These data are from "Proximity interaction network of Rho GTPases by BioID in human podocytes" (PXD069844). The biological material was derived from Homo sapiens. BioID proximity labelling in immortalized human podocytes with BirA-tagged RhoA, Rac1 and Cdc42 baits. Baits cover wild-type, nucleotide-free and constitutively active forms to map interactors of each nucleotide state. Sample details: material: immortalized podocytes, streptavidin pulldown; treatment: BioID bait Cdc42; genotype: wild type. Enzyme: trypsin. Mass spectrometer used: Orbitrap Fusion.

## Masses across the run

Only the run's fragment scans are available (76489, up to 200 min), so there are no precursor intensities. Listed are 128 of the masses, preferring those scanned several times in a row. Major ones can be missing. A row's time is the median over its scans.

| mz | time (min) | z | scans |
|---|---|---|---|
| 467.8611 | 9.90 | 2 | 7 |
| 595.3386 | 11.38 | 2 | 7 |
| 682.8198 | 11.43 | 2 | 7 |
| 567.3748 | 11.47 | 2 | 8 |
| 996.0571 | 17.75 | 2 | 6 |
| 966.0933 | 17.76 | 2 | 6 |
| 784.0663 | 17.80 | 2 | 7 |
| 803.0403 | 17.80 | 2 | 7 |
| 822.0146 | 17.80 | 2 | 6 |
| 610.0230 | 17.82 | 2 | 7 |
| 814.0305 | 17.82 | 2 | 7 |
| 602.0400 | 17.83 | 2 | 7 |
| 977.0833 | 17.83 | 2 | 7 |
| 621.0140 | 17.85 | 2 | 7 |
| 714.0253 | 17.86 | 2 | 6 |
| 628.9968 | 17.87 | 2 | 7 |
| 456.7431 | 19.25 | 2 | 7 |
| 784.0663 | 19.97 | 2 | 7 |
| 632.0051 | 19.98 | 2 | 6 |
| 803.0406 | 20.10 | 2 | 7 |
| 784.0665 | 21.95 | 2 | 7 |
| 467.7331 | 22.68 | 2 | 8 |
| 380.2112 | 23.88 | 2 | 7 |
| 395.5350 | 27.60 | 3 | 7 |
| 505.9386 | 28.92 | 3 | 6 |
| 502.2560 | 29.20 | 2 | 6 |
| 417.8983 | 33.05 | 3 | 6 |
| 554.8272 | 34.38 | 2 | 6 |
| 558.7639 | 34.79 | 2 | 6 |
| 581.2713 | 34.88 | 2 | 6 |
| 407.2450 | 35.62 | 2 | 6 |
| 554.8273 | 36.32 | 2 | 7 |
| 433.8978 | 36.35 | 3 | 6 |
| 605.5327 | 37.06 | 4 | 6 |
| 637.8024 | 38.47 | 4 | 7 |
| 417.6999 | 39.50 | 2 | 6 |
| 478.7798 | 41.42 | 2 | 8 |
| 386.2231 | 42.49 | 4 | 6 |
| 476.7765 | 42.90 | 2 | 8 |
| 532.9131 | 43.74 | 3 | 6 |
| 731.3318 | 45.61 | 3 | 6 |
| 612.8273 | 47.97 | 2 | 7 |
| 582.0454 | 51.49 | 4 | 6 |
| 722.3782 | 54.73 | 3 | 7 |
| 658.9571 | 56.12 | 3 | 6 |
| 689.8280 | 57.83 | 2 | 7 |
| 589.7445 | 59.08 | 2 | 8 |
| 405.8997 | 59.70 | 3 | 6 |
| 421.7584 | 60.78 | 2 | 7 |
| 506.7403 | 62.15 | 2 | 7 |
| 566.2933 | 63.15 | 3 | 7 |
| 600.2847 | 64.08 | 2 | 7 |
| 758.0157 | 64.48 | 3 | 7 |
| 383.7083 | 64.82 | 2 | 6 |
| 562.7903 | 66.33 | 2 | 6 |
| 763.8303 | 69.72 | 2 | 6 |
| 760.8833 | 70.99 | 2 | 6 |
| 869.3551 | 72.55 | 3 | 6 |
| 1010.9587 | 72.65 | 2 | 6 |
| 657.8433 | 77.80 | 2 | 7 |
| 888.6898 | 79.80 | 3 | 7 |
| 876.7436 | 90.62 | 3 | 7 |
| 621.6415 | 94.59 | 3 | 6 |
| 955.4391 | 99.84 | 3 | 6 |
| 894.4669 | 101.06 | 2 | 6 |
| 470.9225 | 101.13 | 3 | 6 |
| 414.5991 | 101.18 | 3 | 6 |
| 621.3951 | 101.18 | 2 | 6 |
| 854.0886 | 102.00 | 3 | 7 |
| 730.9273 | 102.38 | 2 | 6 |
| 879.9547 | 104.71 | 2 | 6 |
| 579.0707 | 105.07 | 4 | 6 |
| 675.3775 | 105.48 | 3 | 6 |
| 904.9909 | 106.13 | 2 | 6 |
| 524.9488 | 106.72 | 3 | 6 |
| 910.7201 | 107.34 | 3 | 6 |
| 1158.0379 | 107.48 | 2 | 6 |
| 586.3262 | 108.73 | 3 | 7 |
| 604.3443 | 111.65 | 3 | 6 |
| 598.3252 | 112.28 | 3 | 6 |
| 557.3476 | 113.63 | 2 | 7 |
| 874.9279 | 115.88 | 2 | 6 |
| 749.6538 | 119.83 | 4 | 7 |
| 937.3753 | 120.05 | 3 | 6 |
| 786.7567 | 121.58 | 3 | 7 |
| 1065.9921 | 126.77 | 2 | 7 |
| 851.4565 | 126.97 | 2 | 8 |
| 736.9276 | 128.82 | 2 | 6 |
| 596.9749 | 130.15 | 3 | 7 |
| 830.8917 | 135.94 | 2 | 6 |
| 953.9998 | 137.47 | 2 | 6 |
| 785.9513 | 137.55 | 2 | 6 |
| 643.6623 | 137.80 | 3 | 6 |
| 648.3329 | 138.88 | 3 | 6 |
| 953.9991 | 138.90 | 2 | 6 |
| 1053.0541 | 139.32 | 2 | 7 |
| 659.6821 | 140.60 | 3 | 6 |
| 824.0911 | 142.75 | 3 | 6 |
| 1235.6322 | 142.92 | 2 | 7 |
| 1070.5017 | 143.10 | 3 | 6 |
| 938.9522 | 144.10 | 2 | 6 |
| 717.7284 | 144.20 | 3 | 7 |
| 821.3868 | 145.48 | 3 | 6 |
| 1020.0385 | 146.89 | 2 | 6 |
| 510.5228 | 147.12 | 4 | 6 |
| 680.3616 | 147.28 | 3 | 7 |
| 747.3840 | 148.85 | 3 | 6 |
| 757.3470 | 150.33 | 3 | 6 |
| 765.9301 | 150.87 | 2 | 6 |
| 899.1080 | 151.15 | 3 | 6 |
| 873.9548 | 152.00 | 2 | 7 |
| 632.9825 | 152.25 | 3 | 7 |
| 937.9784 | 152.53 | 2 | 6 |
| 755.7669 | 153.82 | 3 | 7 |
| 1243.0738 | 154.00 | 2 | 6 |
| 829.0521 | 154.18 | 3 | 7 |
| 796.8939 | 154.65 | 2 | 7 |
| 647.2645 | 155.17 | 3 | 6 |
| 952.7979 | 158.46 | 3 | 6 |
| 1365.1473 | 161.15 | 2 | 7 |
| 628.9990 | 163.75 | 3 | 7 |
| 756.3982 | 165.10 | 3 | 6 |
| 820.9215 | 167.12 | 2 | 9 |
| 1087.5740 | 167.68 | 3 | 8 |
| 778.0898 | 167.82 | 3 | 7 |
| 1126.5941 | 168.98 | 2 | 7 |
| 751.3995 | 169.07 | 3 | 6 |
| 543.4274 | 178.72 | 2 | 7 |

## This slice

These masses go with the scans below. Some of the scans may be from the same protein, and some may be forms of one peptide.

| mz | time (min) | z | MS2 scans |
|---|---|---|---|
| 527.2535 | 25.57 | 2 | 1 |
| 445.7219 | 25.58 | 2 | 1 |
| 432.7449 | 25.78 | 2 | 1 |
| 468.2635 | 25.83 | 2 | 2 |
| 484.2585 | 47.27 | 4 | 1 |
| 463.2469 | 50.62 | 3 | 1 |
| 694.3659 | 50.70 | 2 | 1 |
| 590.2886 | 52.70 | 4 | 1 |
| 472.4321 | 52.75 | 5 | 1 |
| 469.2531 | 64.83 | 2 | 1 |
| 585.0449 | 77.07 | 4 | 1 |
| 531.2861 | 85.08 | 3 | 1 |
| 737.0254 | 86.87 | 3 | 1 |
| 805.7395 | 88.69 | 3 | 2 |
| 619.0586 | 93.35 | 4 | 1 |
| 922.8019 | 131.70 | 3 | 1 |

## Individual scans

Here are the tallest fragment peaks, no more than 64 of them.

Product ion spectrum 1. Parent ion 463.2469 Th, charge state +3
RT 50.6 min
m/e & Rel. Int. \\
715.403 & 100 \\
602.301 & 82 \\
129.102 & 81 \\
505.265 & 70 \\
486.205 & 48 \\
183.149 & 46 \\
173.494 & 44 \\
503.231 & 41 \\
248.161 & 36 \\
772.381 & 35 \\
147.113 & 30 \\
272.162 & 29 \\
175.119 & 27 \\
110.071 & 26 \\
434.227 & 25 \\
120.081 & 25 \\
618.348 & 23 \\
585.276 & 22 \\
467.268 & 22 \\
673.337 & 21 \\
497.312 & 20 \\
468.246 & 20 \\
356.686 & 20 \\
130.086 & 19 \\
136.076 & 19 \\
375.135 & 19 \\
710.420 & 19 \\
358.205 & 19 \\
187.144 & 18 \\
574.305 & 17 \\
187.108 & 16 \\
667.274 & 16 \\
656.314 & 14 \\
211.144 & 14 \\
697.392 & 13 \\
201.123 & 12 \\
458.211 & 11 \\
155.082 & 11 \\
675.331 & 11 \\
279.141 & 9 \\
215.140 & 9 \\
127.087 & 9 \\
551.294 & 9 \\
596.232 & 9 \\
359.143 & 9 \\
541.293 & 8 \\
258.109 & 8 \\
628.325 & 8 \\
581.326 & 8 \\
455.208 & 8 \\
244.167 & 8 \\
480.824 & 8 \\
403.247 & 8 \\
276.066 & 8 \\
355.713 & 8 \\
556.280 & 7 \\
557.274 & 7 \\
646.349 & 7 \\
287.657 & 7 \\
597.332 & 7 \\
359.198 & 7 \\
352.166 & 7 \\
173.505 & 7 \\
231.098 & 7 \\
Peak annotations:
147.113 y1
248.161 y2
434.227 y4
505.265 y5
618.348 y6
715.403 y7
358.205 y7^2
503.231 b4
602.301 b5
673.337 b6
129.102 y1-18
130.086 y1-17
359.198 y3-18
697.392 y7-18
211.144 b2-17
486.205 b4-17
585.276 b5-17
656.314 b6-17
574.305 a5
231.098 int(ET)
258.109 int(AGE)
276.066 int(C(+58.01)N)
375.135 int(VC(+58.01)N)
468.246 int(PIAGE)
Candidate: KVC(+58.01)NVAPIAGETK
Est. probability: 0.99
Source protein: Nucleolar GTP-binding protein 2 (GNL2, Q13823)

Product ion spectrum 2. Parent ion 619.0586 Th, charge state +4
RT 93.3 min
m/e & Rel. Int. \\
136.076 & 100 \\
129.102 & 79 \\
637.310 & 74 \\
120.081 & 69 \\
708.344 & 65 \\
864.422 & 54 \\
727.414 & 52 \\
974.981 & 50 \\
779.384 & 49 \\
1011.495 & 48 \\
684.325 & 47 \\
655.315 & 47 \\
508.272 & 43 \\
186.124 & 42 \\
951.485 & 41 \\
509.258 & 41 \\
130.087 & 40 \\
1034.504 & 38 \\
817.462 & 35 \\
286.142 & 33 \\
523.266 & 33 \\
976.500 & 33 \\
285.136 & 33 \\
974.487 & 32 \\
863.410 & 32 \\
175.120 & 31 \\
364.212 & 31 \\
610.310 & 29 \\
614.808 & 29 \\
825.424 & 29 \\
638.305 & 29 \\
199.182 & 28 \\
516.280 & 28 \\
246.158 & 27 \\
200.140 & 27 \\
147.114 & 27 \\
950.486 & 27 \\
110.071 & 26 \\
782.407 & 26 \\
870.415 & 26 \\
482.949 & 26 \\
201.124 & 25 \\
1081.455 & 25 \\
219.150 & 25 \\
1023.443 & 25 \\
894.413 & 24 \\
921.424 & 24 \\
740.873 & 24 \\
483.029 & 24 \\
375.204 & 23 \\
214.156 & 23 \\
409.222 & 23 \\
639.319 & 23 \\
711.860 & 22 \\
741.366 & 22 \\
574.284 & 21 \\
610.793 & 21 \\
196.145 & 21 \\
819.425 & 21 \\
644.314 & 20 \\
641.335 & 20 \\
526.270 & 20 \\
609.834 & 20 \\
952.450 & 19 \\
Peak annotations: no ion series assigned
Candidate: none found

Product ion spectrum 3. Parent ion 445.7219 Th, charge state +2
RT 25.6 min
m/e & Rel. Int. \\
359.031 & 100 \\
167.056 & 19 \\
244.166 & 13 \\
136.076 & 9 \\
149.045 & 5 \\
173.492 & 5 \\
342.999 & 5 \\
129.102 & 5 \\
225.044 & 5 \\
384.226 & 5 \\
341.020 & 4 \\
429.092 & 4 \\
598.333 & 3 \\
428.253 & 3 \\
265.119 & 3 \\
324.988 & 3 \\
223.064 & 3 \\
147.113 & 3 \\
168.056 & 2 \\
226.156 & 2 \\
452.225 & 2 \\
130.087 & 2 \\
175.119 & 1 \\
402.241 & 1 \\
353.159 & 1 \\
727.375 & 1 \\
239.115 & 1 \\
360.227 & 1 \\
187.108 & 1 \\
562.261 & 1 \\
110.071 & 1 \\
Peak annotations:
147.113 y1
360.227 y3
598.333 y5
727.375 y6
129.102 y1-18
130.087 y1-17
265.119 a2
110.071 imm H
136.076 imm Y
Candidate: YETHNVK
Est. probability: 0.75
Also possible: another sequence or form 0.25
Source protein: Nucleolar GTP-binding protein 2 (GNL2, Q13823), if the peptide is right

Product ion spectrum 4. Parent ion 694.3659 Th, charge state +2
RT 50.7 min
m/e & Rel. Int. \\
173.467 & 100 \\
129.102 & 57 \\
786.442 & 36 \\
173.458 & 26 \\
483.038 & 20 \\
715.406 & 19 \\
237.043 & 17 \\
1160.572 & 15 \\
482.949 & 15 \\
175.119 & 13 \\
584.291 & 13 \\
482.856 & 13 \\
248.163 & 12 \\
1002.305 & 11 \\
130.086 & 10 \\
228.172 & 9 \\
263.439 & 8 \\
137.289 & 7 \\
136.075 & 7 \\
Peak annotations:
248.163 y2
715.406 y7
786.442 y8
1160.572 y11
228.172 b2
129.102 y1-18
130.086 y1-17
584.291 b5-18
Candidate: KVC(+58.01)NVAPIAGETK
Est. probability: 0.90
Source protein: Nucleolar GTP-binding protein 2 (GNL2, Q13823)

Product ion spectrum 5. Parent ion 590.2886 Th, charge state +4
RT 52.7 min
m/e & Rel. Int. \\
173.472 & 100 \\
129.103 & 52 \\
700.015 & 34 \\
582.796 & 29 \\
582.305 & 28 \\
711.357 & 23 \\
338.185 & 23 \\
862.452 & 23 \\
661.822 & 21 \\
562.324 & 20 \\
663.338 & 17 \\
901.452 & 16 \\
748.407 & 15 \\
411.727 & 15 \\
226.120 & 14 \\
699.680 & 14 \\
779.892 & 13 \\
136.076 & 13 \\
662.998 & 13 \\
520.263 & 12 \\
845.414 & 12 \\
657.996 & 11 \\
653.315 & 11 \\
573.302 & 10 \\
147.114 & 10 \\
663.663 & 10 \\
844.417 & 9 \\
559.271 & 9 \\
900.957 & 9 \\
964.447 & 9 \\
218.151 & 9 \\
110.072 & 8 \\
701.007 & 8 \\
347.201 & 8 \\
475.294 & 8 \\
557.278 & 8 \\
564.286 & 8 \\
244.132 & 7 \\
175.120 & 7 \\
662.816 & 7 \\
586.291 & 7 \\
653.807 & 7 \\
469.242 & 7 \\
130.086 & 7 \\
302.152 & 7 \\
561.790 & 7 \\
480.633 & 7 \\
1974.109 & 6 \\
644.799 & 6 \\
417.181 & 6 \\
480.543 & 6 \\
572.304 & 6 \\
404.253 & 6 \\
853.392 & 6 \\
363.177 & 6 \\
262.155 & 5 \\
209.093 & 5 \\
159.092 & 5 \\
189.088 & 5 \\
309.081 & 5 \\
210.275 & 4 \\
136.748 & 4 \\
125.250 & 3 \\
Peak annotations:
175.120 y1
347.201 y5^2
411.727 y6^2
469.242 y7^2
661.822 y10^2
779.892 y12^2
520.263 y12^3
844.417 y13^2
900.957 y14^2
662.998 y15^3
244.132 b2
582.796 b9^2
711.357 b11^2
653.315 y10-17^2
226.120 b2-18
557.278 int(QWLE)
110.072 imm H
159.092 imm W
663.338 y15^3 iso1
901.452 y14^2 iso1
Candidate: DKQWLEHVQQEDEHQRPR
Est. probability: 0.99
Source protein: Intersectin-1 (ITSN1, Q15811)

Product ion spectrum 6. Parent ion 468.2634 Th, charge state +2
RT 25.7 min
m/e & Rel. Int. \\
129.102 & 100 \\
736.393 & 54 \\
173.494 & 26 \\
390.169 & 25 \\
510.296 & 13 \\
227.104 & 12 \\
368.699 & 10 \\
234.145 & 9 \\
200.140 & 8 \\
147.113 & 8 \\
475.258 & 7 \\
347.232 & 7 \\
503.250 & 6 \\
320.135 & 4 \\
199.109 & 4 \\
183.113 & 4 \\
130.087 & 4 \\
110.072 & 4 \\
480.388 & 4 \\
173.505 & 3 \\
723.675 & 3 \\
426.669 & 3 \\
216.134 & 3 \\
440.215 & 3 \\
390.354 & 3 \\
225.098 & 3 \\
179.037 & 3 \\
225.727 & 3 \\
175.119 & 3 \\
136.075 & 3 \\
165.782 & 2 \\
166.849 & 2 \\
Peak annotations:
147.113 y1
234.145 y2
347.232 y3
510.296 y4
736.393 y6
368.699 y6^2
200.140 b2
129.102 y1-18
130.087 y1-17
216.134 y2-18
183.113 b2-17
390.169 int(PEY)
503.250 int(PEYI)
136.075 imm Y
Candidate: AKPEYISK
Est. probability: 0.98
Source protein: Nucleolar GTP-binding protein 2 (GNL2, Q13823)

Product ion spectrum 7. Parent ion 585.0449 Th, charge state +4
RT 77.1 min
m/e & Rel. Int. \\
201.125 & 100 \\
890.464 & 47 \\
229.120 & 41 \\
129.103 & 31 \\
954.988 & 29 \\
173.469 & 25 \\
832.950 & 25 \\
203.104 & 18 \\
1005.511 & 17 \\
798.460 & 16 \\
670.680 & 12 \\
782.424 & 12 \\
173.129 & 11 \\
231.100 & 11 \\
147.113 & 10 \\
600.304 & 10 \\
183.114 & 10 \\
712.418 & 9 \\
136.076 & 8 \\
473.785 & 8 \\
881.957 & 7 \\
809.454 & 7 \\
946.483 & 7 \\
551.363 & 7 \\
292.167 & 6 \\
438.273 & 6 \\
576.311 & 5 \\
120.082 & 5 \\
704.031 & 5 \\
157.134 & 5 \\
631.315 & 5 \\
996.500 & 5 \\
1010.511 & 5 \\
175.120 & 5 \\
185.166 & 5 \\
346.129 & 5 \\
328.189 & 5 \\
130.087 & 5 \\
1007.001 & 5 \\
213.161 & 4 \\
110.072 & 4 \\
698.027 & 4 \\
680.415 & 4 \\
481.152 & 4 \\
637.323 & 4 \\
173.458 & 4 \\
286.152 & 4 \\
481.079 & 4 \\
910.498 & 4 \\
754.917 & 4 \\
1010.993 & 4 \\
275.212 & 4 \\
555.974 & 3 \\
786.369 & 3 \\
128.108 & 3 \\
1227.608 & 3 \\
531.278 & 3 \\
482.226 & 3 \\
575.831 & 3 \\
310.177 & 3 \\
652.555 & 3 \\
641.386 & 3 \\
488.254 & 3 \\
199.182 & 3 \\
Peak annotations:
147.113 y1
275.212 y2
438.273 y3
551.363 y4
680.415 y5
809.454 y6
782.424 y13^2
832.950 y14^2
890.464 y15^2
954.988 y16^2
1005.511 y17^2
670.680 y17^3
229.120 b2
328.189 b3
129.103 y1-18
130.087 y1-17
881.957 y15-17^2
946.483 y16-17^2
996.500 y17-18^2
310.177 b3-18
201.125 a2
185.166 int(LV-28)
203.104 int(TE-28)
213.161 int(LV)
231.100 int(TE)
346.129 int(TED)
136.076 imm Y
Candidate: DLVTEDTGVRNEAQEEIYKK
Est. probability: 0.99
Source protein: Nucleolar GTP-binding protein 2 (GNL2, Q13823)

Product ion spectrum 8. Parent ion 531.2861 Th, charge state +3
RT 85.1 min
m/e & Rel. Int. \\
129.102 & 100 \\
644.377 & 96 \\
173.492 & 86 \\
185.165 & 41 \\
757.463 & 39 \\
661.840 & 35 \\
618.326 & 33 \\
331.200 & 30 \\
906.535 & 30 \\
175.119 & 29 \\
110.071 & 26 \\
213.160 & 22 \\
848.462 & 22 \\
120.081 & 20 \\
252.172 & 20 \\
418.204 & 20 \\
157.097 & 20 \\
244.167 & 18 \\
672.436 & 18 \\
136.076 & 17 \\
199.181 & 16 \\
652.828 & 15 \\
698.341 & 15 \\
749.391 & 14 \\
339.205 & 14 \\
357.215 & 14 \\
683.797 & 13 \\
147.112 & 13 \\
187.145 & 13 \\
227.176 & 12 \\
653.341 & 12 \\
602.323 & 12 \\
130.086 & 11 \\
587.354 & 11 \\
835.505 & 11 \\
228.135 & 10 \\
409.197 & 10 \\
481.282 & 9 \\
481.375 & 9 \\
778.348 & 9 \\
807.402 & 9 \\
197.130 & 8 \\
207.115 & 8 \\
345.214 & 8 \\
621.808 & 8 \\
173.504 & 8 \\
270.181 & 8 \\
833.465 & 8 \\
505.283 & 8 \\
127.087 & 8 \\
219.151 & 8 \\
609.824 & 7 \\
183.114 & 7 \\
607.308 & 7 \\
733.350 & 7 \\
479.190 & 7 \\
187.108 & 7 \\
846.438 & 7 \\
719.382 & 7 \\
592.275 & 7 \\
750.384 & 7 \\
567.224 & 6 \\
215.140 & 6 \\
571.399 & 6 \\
Peak annotations:
175.119 y1
587.354 y5
644.377 y6
757.463 y7
505.283 y9^2
618.326 y11^2
661.840 y12^2
270.181 b2
357.215 b3
698.341 b6
418.204 b7^2
652.828 y12-18^2
252.172 b2-18
339.205 b3-18
409.197 b7-18^2
228.135 int(GAV)
479.190 int(PEDH)
592.275 int(PEDHI)
110.071 imm H
Candidate: (+27.99)-IKSPEDHIGAVLER
Est. probability: 0.85
Also possible: another sequence or form 0.15
Source protein: Nucleolar GTP-binding protein 2 (GNL2, Q13823)

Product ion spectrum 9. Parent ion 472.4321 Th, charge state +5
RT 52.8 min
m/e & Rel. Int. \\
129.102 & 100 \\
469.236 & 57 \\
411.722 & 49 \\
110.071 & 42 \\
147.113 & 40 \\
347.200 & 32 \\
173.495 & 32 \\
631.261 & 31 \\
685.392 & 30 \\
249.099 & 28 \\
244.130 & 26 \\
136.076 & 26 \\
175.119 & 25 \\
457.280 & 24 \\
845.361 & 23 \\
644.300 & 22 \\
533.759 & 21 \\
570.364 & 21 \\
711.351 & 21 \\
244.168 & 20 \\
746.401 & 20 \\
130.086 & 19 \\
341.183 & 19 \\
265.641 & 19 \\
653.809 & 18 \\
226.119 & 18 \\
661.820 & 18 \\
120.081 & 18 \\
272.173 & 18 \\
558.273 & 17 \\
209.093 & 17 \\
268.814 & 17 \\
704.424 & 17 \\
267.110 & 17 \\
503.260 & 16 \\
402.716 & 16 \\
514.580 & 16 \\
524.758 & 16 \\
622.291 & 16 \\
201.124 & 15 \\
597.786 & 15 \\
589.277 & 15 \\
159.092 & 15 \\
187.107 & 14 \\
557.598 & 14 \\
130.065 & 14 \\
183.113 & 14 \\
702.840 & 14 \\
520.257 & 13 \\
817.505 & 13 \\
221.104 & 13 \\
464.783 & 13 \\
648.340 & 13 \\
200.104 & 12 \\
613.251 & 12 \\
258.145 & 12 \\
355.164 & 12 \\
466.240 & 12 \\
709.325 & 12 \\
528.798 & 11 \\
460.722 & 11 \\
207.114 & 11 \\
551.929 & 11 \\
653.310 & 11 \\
The same neutral mass as scan 5, in a different charge state and at about the same time. The peaks in common include that scan's b2, b11^2, y1, y5^2, y6^2, y10^2 and y12^3.
Peak annotations:
175.119 y1
272.173 y2
347.200 y5^2
411.722 y6^2
533.759 y8^2
597.786 y9^2
661.820 y10^2
520.257 y12^3
244.130 b2
558.273 b4
469.236 b7^2
711.351 b11^2
644.300 b15^3
402.716 y6-18^2
524.758 y8-18^2
589.277 y9-17^2
653.310 y10-17^2
226.119 b2-18
355.164 b3-17
460.722 b7-17^2
702.840 b11-17^2
110.071 imm H
159.092 imm W
Candidate: DKQWLEHVQQEDEHQRPR
Est. probability: 0.99
Source protein: Intersectin-1 (ITSN1, Q15811)

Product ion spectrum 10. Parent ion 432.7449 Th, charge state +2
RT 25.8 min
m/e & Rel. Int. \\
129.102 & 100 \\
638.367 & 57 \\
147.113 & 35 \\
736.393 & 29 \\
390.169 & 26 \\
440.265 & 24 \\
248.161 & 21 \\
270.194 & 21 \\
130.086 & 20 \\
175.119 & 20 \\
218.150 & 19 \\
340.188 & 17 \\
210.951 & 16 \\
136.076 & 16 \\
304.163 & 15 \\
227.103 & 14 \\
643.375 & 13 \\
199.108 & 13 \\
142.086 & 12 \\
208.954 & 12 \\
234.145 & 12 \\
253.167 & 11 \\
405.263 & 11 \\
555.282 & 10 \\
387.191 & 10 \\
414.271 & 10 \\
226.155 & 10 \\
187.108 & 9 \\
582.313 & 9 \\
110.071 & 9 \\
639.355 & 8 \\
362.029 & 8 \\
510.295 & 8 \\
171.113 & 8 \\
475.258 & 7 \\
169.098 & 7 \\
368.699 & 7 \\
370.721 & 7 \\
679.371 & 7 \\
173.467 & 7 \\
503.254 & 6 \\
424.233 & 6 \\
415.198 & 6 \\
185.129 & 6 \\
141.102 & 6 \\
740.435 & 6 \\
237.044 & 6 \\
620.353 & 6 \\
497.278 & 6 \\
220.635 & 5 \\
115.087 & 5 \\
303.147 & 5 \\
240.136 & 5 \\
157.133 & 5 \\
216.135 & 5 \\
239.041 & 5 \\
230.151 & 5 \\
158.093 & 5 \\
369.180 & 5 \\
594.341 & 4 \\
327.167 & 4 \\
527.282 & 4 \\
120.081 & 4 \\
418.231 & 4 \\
Relative to scan 6, this peptide measures about 71.04 Da lighter. Shared peaks include that scan's y1, y2, y4, y6 and y6^2.
Peak annotations:
147.113 y1
234.145 y2
510.295 y4
736.393 y6
368.699 y6^2
226.155 b2
129.102 y1-18
130.086 y1-17
216.135 y2-18
424.233 p-17^2
136.076 imm Y
Candidate: KPEYISK
Est. probability: 0.95
Source protein: Nucleolar GTP-binding protein 2 (GNL2, Q13823)

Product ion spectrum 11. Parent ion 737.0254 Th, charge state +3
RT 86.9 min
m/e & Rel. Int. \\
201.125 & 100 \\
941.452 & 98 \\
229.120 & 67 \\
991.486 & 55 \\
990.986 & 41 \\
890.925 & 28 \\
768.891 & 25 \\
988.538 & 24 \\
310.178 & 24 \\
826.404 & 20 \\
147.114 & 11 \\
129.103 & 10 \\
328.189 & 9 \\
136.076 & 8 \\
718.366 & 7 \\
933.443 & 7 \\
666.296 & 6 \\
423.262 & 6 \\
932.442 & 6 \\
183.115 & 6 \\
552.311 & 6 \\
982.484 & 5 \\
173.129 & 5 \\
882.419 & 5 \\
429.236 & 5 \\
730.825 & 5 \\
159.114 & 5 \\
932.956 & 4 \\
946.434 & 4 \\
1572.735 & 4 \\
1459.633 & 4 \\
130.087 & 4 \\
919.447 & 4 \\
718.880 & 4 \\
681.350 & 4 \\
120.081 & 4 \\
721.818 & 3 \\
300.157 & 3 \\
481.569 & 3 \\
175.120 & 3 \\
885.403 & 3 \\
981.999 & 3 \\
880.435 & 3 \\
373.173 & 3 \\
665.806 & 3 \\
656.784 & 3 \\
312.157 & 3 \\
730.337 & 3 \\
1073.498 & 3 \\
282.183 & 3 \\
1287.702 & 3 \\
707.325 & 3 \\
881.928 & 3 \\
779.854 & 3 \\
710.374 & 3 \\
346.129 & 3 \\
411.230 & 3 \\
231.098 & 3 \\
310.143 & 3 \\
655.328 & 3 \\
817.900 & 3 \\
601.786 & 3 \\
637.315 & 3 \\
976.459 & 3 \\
Against scan 7, this peptide measures about 128.10 Da lighter. The peaks in common include scan 7's b2, b3 and y1. Shifted by that mass, divided by the ion's charge: that scan's y3 to 310.178 (y2 here), y4 to 423.262 (y3 here), y5 to 552.311 (y4 here), y6 to 681.350 (y5 here), y13^2 to 718.366 (y12^2 here).
Peak annotations:
147.114 y1
310.178 y2
423.262 y3
552.311 y4
681.350 y5
718.366 y12^2
768.891 y13^2
826.404 y14^2
890.925 y15^2
941.452 y16^2
990.986 y17^2
229.120 b2
328.189 b3
429.236 b4
129.103 y1-18
130.087 y1-17
991.486 y8-18
881.928 y15-18^2
882.419 y15-17^2
932.442 y16-18^2
411.230 b4-18
885.403 b16-17^2
201.125 a2
231.098 int(TE)
346.129 int(TED)
373.173 int(DTGV)
136.076 imm Y
Candidate: DLVTEDTGVRNEAQEEIYK
Est. probability: 0.99
Source protein: Nucleolar GTP-binding protein 2 (GNL2, Q13823)

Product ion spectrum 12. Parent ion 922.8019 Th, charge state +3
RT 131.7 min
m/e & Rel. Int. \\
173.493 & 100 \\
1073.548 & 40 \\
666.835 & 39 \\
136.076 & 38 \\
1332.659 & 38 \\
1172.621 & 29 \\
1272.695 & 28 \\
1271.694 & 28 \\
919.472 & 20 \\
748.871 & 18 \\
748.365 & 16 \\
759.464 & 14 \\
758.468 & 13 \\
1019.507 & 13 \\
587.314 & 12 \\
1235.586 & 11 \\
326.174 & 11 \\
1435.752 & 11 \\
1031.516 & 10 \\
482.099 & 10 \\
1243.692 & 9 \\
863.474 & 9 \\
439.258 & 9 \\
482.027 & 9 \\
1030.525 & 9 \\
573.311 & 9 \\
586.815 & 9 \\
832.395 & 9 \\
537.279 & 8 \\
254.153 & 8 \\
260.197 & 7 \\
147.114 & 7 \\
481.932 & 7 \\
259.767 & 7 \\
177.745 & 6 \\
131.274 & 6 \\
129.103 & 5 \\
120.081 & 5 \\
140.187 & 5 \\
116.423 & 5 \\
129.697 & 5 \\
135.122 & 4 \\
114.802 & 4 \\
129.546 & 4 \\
Peak annotations:
147.114 y1
260.197 y2
1332.659 y12
666.835 y12^2
748.365 y13^2
758.468 b6
919.472 b7
1073.548 b9
537.279 b9^2
1172.621 b10
586.815 b10^2
1271.694 b11
129.103 y1-18
1243.692 a11
254.153 int(PGV)
120.081 imm F
136.076 imm Y
587.314 b10^2 iso1
748.871 y13^2 iso1
1272.695 b11 iso1
Candidate: RIFLIDC(+58.01)PGVVYPSEDSETDIVLK
Est. probability: 0.90
Source protein: Nucleolar GTP-binding protein 2 (GNL2, Q13823)

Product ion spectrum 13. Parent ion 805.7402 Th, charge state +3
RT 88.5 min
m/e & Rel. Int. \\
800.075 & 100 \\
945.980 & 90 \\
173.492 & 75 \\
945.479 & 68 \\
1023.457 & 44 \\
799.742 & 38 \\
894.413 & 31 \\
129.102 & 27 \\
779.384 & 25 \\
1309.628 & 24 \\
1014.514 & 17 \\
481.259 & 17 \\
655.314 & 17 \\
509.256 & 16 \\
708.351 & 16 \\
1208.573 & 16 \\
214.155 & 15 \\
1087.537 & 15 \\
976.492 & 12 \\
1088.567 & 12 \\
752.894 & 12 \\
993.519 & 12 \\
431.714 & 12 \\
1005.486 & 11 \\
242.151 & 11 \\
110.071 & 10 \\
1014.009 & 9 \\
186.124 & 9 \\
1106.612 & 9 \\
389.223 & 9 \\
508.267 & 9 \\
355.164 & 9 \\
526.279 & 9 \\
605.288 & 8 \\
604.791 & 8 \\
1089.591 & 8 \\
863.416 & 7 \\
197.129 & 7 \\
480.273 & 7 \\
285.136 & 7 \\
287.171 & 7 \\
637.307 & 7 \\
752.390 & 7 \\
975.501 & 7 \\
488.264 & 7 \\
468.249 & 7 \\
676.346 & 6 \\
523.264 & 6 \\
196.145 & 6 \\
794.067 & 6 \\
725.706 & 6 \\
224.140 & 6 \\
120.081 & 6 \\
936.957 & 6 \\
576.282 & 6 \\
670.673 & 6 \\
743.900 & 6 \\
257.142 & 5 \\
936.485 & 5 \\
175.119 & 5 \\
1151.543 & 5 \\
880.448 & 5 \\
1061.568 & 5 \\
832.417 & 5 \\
Peak annotations:
175.119 y1
523.264 y4
637.307 y5
708.351 y6
779.384 y7
894.413 y8
1023.457 y9
1151.543 y10
576.282 y10^2
1208.573 y11
604.791 y11^2
1309.628 y12
655.314 y12^2
832.417 y15^2
945.479 y17^2
1014.009 y18^2
1087.537 y19^2
242.151 b2
389.223 b3
526.279 b4
752.390 b6
880.448 b7
993.519 b8
1106.612 b9
936.485 y17-18^2
936.957 y17-17^2
1005.486 y18-17^2
224.140 b2-18
508.267 b4-18
509.256 b4-17
863.416 b7-17
431.714 b7-18^2
975.501 b8-18
976.492 b8-17
488.264 b8-18^2
1089.591 b9-17
752.894 b13-17^2
214.155 a2
799.742 p-18^3
800.075 p-17^3
186.124 int(GK)
257.142 int(FH-28)
285.136 int(FH)
287.171 int(TGK)
355.164 int(PEQ)
468.249 int(PEQL)
110.071 imm H
120.081 imm F
605.288 y11^2 iso1
945.980 y17^2 iso1
1014.514 y18^2 iso1
Candidate: QLFHPEQLITGKEDAANNYAR
Est. probability: 0.99
Source protein: Tubulin alpha-1B chain (TUBA1B, P68363) (or a close relative)

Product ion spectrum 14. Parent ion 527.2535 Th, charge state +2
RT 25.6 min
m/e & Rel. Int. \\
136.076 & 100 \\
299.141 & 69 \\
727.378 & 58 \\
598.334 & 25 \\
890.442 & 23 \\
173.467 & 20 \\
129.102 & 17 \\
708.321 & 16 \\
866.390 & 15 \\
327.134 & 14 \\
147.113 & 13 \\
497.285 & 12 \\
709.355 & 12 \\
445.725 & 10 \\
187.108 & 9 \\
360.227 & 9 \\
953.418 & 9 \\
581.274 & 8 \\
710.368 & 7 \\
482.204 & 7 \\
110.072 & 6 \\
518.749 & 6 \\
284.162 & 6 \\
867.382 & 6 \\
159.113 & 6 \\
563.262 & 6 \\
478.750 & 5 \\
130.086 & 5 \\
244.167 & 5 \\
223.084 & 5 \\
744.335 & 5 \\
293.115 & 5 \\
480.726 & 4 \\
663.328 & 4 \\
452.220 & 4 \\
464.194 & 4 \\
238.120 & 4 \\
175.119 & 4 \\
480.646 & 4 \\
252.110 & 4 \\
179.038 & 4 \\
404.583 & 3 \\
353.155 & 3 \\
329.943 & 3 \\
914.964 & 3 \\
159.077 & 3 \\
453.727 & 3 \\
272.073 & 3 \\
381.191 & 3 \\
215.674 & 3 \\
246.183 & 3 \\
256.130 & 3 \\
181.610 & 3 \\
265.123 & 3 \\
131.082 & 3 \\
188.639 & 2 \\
Peak annotations:
147.113 y1
246.183 y2
360.227 y3
497.285 y4
598.334 y5
727.378 y6
890.442 y7
445.725 y7^2
327.134 b2
129.102 y1-18
130.086 y1-17
299.141 a2
518.749 p-17^2
252.110 int(HN)
293.115 int(YE)
482.204 int(ETHN)
110.072 imm H
136.076 imm Y
Candidate: YYETHNVK
Est. probability: 0.99
Source protein: Nucleolar GTP-binding protein 2 (GNL2, Q13823)

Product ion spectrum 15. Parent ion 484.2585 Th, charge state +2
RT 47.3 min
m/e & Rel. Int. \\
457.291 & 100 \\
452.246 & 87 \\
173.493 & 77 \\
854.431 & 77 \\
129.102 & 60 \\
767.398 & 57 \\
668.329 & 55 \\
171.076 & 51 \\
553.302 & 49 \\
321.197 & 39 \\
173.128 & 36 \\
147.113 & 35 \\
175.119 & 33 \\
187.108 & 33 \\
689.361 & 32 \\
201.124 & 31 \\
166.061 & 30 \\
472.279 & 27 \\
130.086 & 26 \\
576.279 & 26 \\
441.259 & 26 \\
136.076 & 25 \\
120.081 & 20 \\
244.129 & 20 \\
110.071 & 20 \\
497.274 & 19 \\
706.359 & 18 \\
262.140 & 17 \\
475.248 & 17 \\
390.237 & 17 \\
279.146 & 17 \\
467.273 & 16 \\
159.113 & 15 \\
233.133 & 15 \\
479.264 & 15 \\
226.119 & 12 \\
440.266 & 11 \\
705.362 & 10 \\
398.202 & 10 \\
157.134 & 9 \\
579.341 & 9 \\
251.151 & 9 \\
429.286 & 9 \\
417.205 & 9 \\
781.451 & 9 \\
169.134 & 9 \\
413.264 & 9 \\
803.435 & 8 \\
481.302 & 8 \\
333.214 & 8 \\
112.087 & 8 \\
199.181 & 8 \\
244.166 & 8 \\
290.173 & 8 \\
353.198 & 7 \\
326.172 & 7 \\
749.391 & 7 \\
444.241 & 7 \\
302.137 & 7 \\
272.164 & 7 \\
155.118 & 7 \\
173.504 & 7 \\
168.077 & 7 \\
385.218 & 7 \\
Peak annotations:
147.113 y1
333.214 y2
390.237 y3
553.302 y4
668.329 y5
767.398 y6
854.431 y7
201.124 b2
129.102 y1-18
130.086 y1-17
749.391 y6-18
173.128 a2
302.137 int(SVD)
136.076 imm Y
Candidate: LSVDYGK(+58.01)K
Est. probability: 0.75
Also possible: another sequence or form 0.25
Source protein: Tubulin alpha-1B chain (TUBA1B, P68363) (or a close relative), if the peptide is right

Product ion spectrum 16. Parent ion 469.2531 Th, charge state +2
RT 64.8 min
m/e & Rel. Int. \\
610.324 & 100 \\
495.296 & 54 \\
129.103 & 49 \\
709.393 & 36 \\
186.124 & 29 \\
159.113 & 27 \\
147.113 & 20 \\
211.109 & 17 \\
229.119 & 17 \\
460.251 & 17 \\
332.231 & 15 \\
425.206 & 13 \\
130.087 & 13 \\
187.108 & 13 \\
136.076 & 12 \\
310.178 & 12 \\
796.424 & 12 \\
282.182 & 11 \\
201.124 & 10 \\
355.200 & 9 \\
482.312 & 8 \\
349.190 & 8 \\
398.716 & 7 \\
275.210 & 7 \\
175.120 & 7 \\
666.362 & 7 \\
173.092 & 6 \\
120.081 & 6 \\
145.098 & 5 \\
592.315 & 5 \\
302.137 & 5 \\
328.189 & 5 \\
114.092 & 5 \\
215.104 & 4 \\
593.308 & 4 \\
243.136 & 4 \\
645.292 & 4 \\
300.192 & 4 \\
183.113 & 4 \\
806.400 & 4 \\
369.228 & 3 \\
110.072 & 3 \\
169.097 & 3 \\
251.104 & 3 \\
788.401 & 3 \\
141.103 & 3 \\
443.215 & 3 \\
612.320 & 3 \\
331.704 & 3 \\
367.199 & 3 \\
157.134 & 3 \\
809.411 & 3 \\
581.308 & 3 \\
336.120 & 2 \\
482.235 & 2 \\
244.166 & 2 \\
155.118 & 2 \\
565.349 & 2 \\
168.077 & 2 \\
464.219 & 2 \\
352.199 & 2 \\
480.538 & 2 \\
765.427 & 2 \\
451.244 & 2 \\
Peak annotations:
147.113 y1
275.210 y2
332.231 y3
495.296 y4
610.324 y5
709.393 y6
355.200 y6^2
796.424 y7
398.716 y7^2
229.119 b2
328.189 b3
443.215 b4
129.103 y1-18
130.087 y1-17
592.315 y5-18
211.109 b2-18
310.178 b3-18
425.206 b4-18
645.292 b6-18
114.092 a1
201.124 a2
300.192 a3
460.251 p-18^2
159.113 int(SV-28)
169.097 int(SV-18)
186.124 int(GK)
187.108 int(SV)
215.104 int(VD)
302.137 int(SVD)
336.120 int(DYG)
349.190 int(YGK)
464.219 int(DYGK)
136.076 imm Y
Candidate: (+27.99)-LSVDYGKK
Est. probability: 0.85
Also possible: another sequence or form 0.15
Source protein: Tubulin alpha-1B chain (TUBA1B, P68363) (or a close relative)

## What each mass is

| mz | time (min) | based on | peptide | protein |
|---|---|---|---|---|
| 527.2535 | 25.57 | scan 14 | YYETHNVK | GNL2 |
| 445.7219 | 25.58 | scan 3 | YETHNVK (uncertain) | GNL2, if the peptide is right |
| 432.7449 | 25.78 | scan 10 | KPEYISK | GNL2 |
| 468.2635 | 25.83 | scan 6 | AKPEYISK | GNL2 |
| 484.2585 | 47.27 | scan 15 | LSVDYGK(+58.01)K (uncertain) | TUBA1B (or a close relative), if the peptide is right |
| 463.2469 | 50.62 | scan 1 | KVC(+58.01)NVAPIAGETK | GNL2 |
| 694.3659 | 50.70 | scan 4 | KVC(+58.01)NVAPIAGETK | GNL2 |
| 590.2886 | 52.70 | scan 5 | DKQWLEHVQQEDEHQRPR | ITSN1 |
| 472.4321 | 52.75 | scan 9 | DKQWLEHVQQEDEHQRPR | ITSN1 |
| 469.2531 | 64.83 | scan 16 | (+27.99)-LSVDYGKK | TUBA1B (or a close relative) |
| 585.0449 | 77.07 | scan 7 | DLVTEDTGVRNEAQEEIYKK | GNL2 |
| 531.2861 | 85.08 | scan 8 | (+27.99)-IKSPEDHIGAVLER | GNL2 |
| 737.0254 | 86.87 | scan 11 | DLVTEDTGVRNEAQEEIYK | GNL2 |
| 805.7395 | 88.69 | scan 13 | QLFHPEQLITGKEDAANNYAR | TUBA1B (or a close relative) |
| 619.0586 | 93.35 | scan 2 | unknown | - |
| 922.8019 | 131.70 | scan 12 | RIFLIDC(+58.01)PGVVYPSEDSETDIVLK | GNL2 |

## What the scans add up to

- Scans 1, 4, 6, 7, 8, 10, 11, 12 and 14: 8 peptides of Nucleolar GTP-binding protein 2 (GNL2, Q13823). These scans cover residues 181-200, 334-346, 356-379, 387-408 and 698-705 of its 731 residues. Scan 3 may belong here too.
- Scans 13 and 16: 2 peptides of Tubulin alpha-1B chain (TUBA1B, P68363). These scans cover residues 85-105 and 157-164 of its 451 residues. Each could also come from a close relative. Scan 15 may belong here too.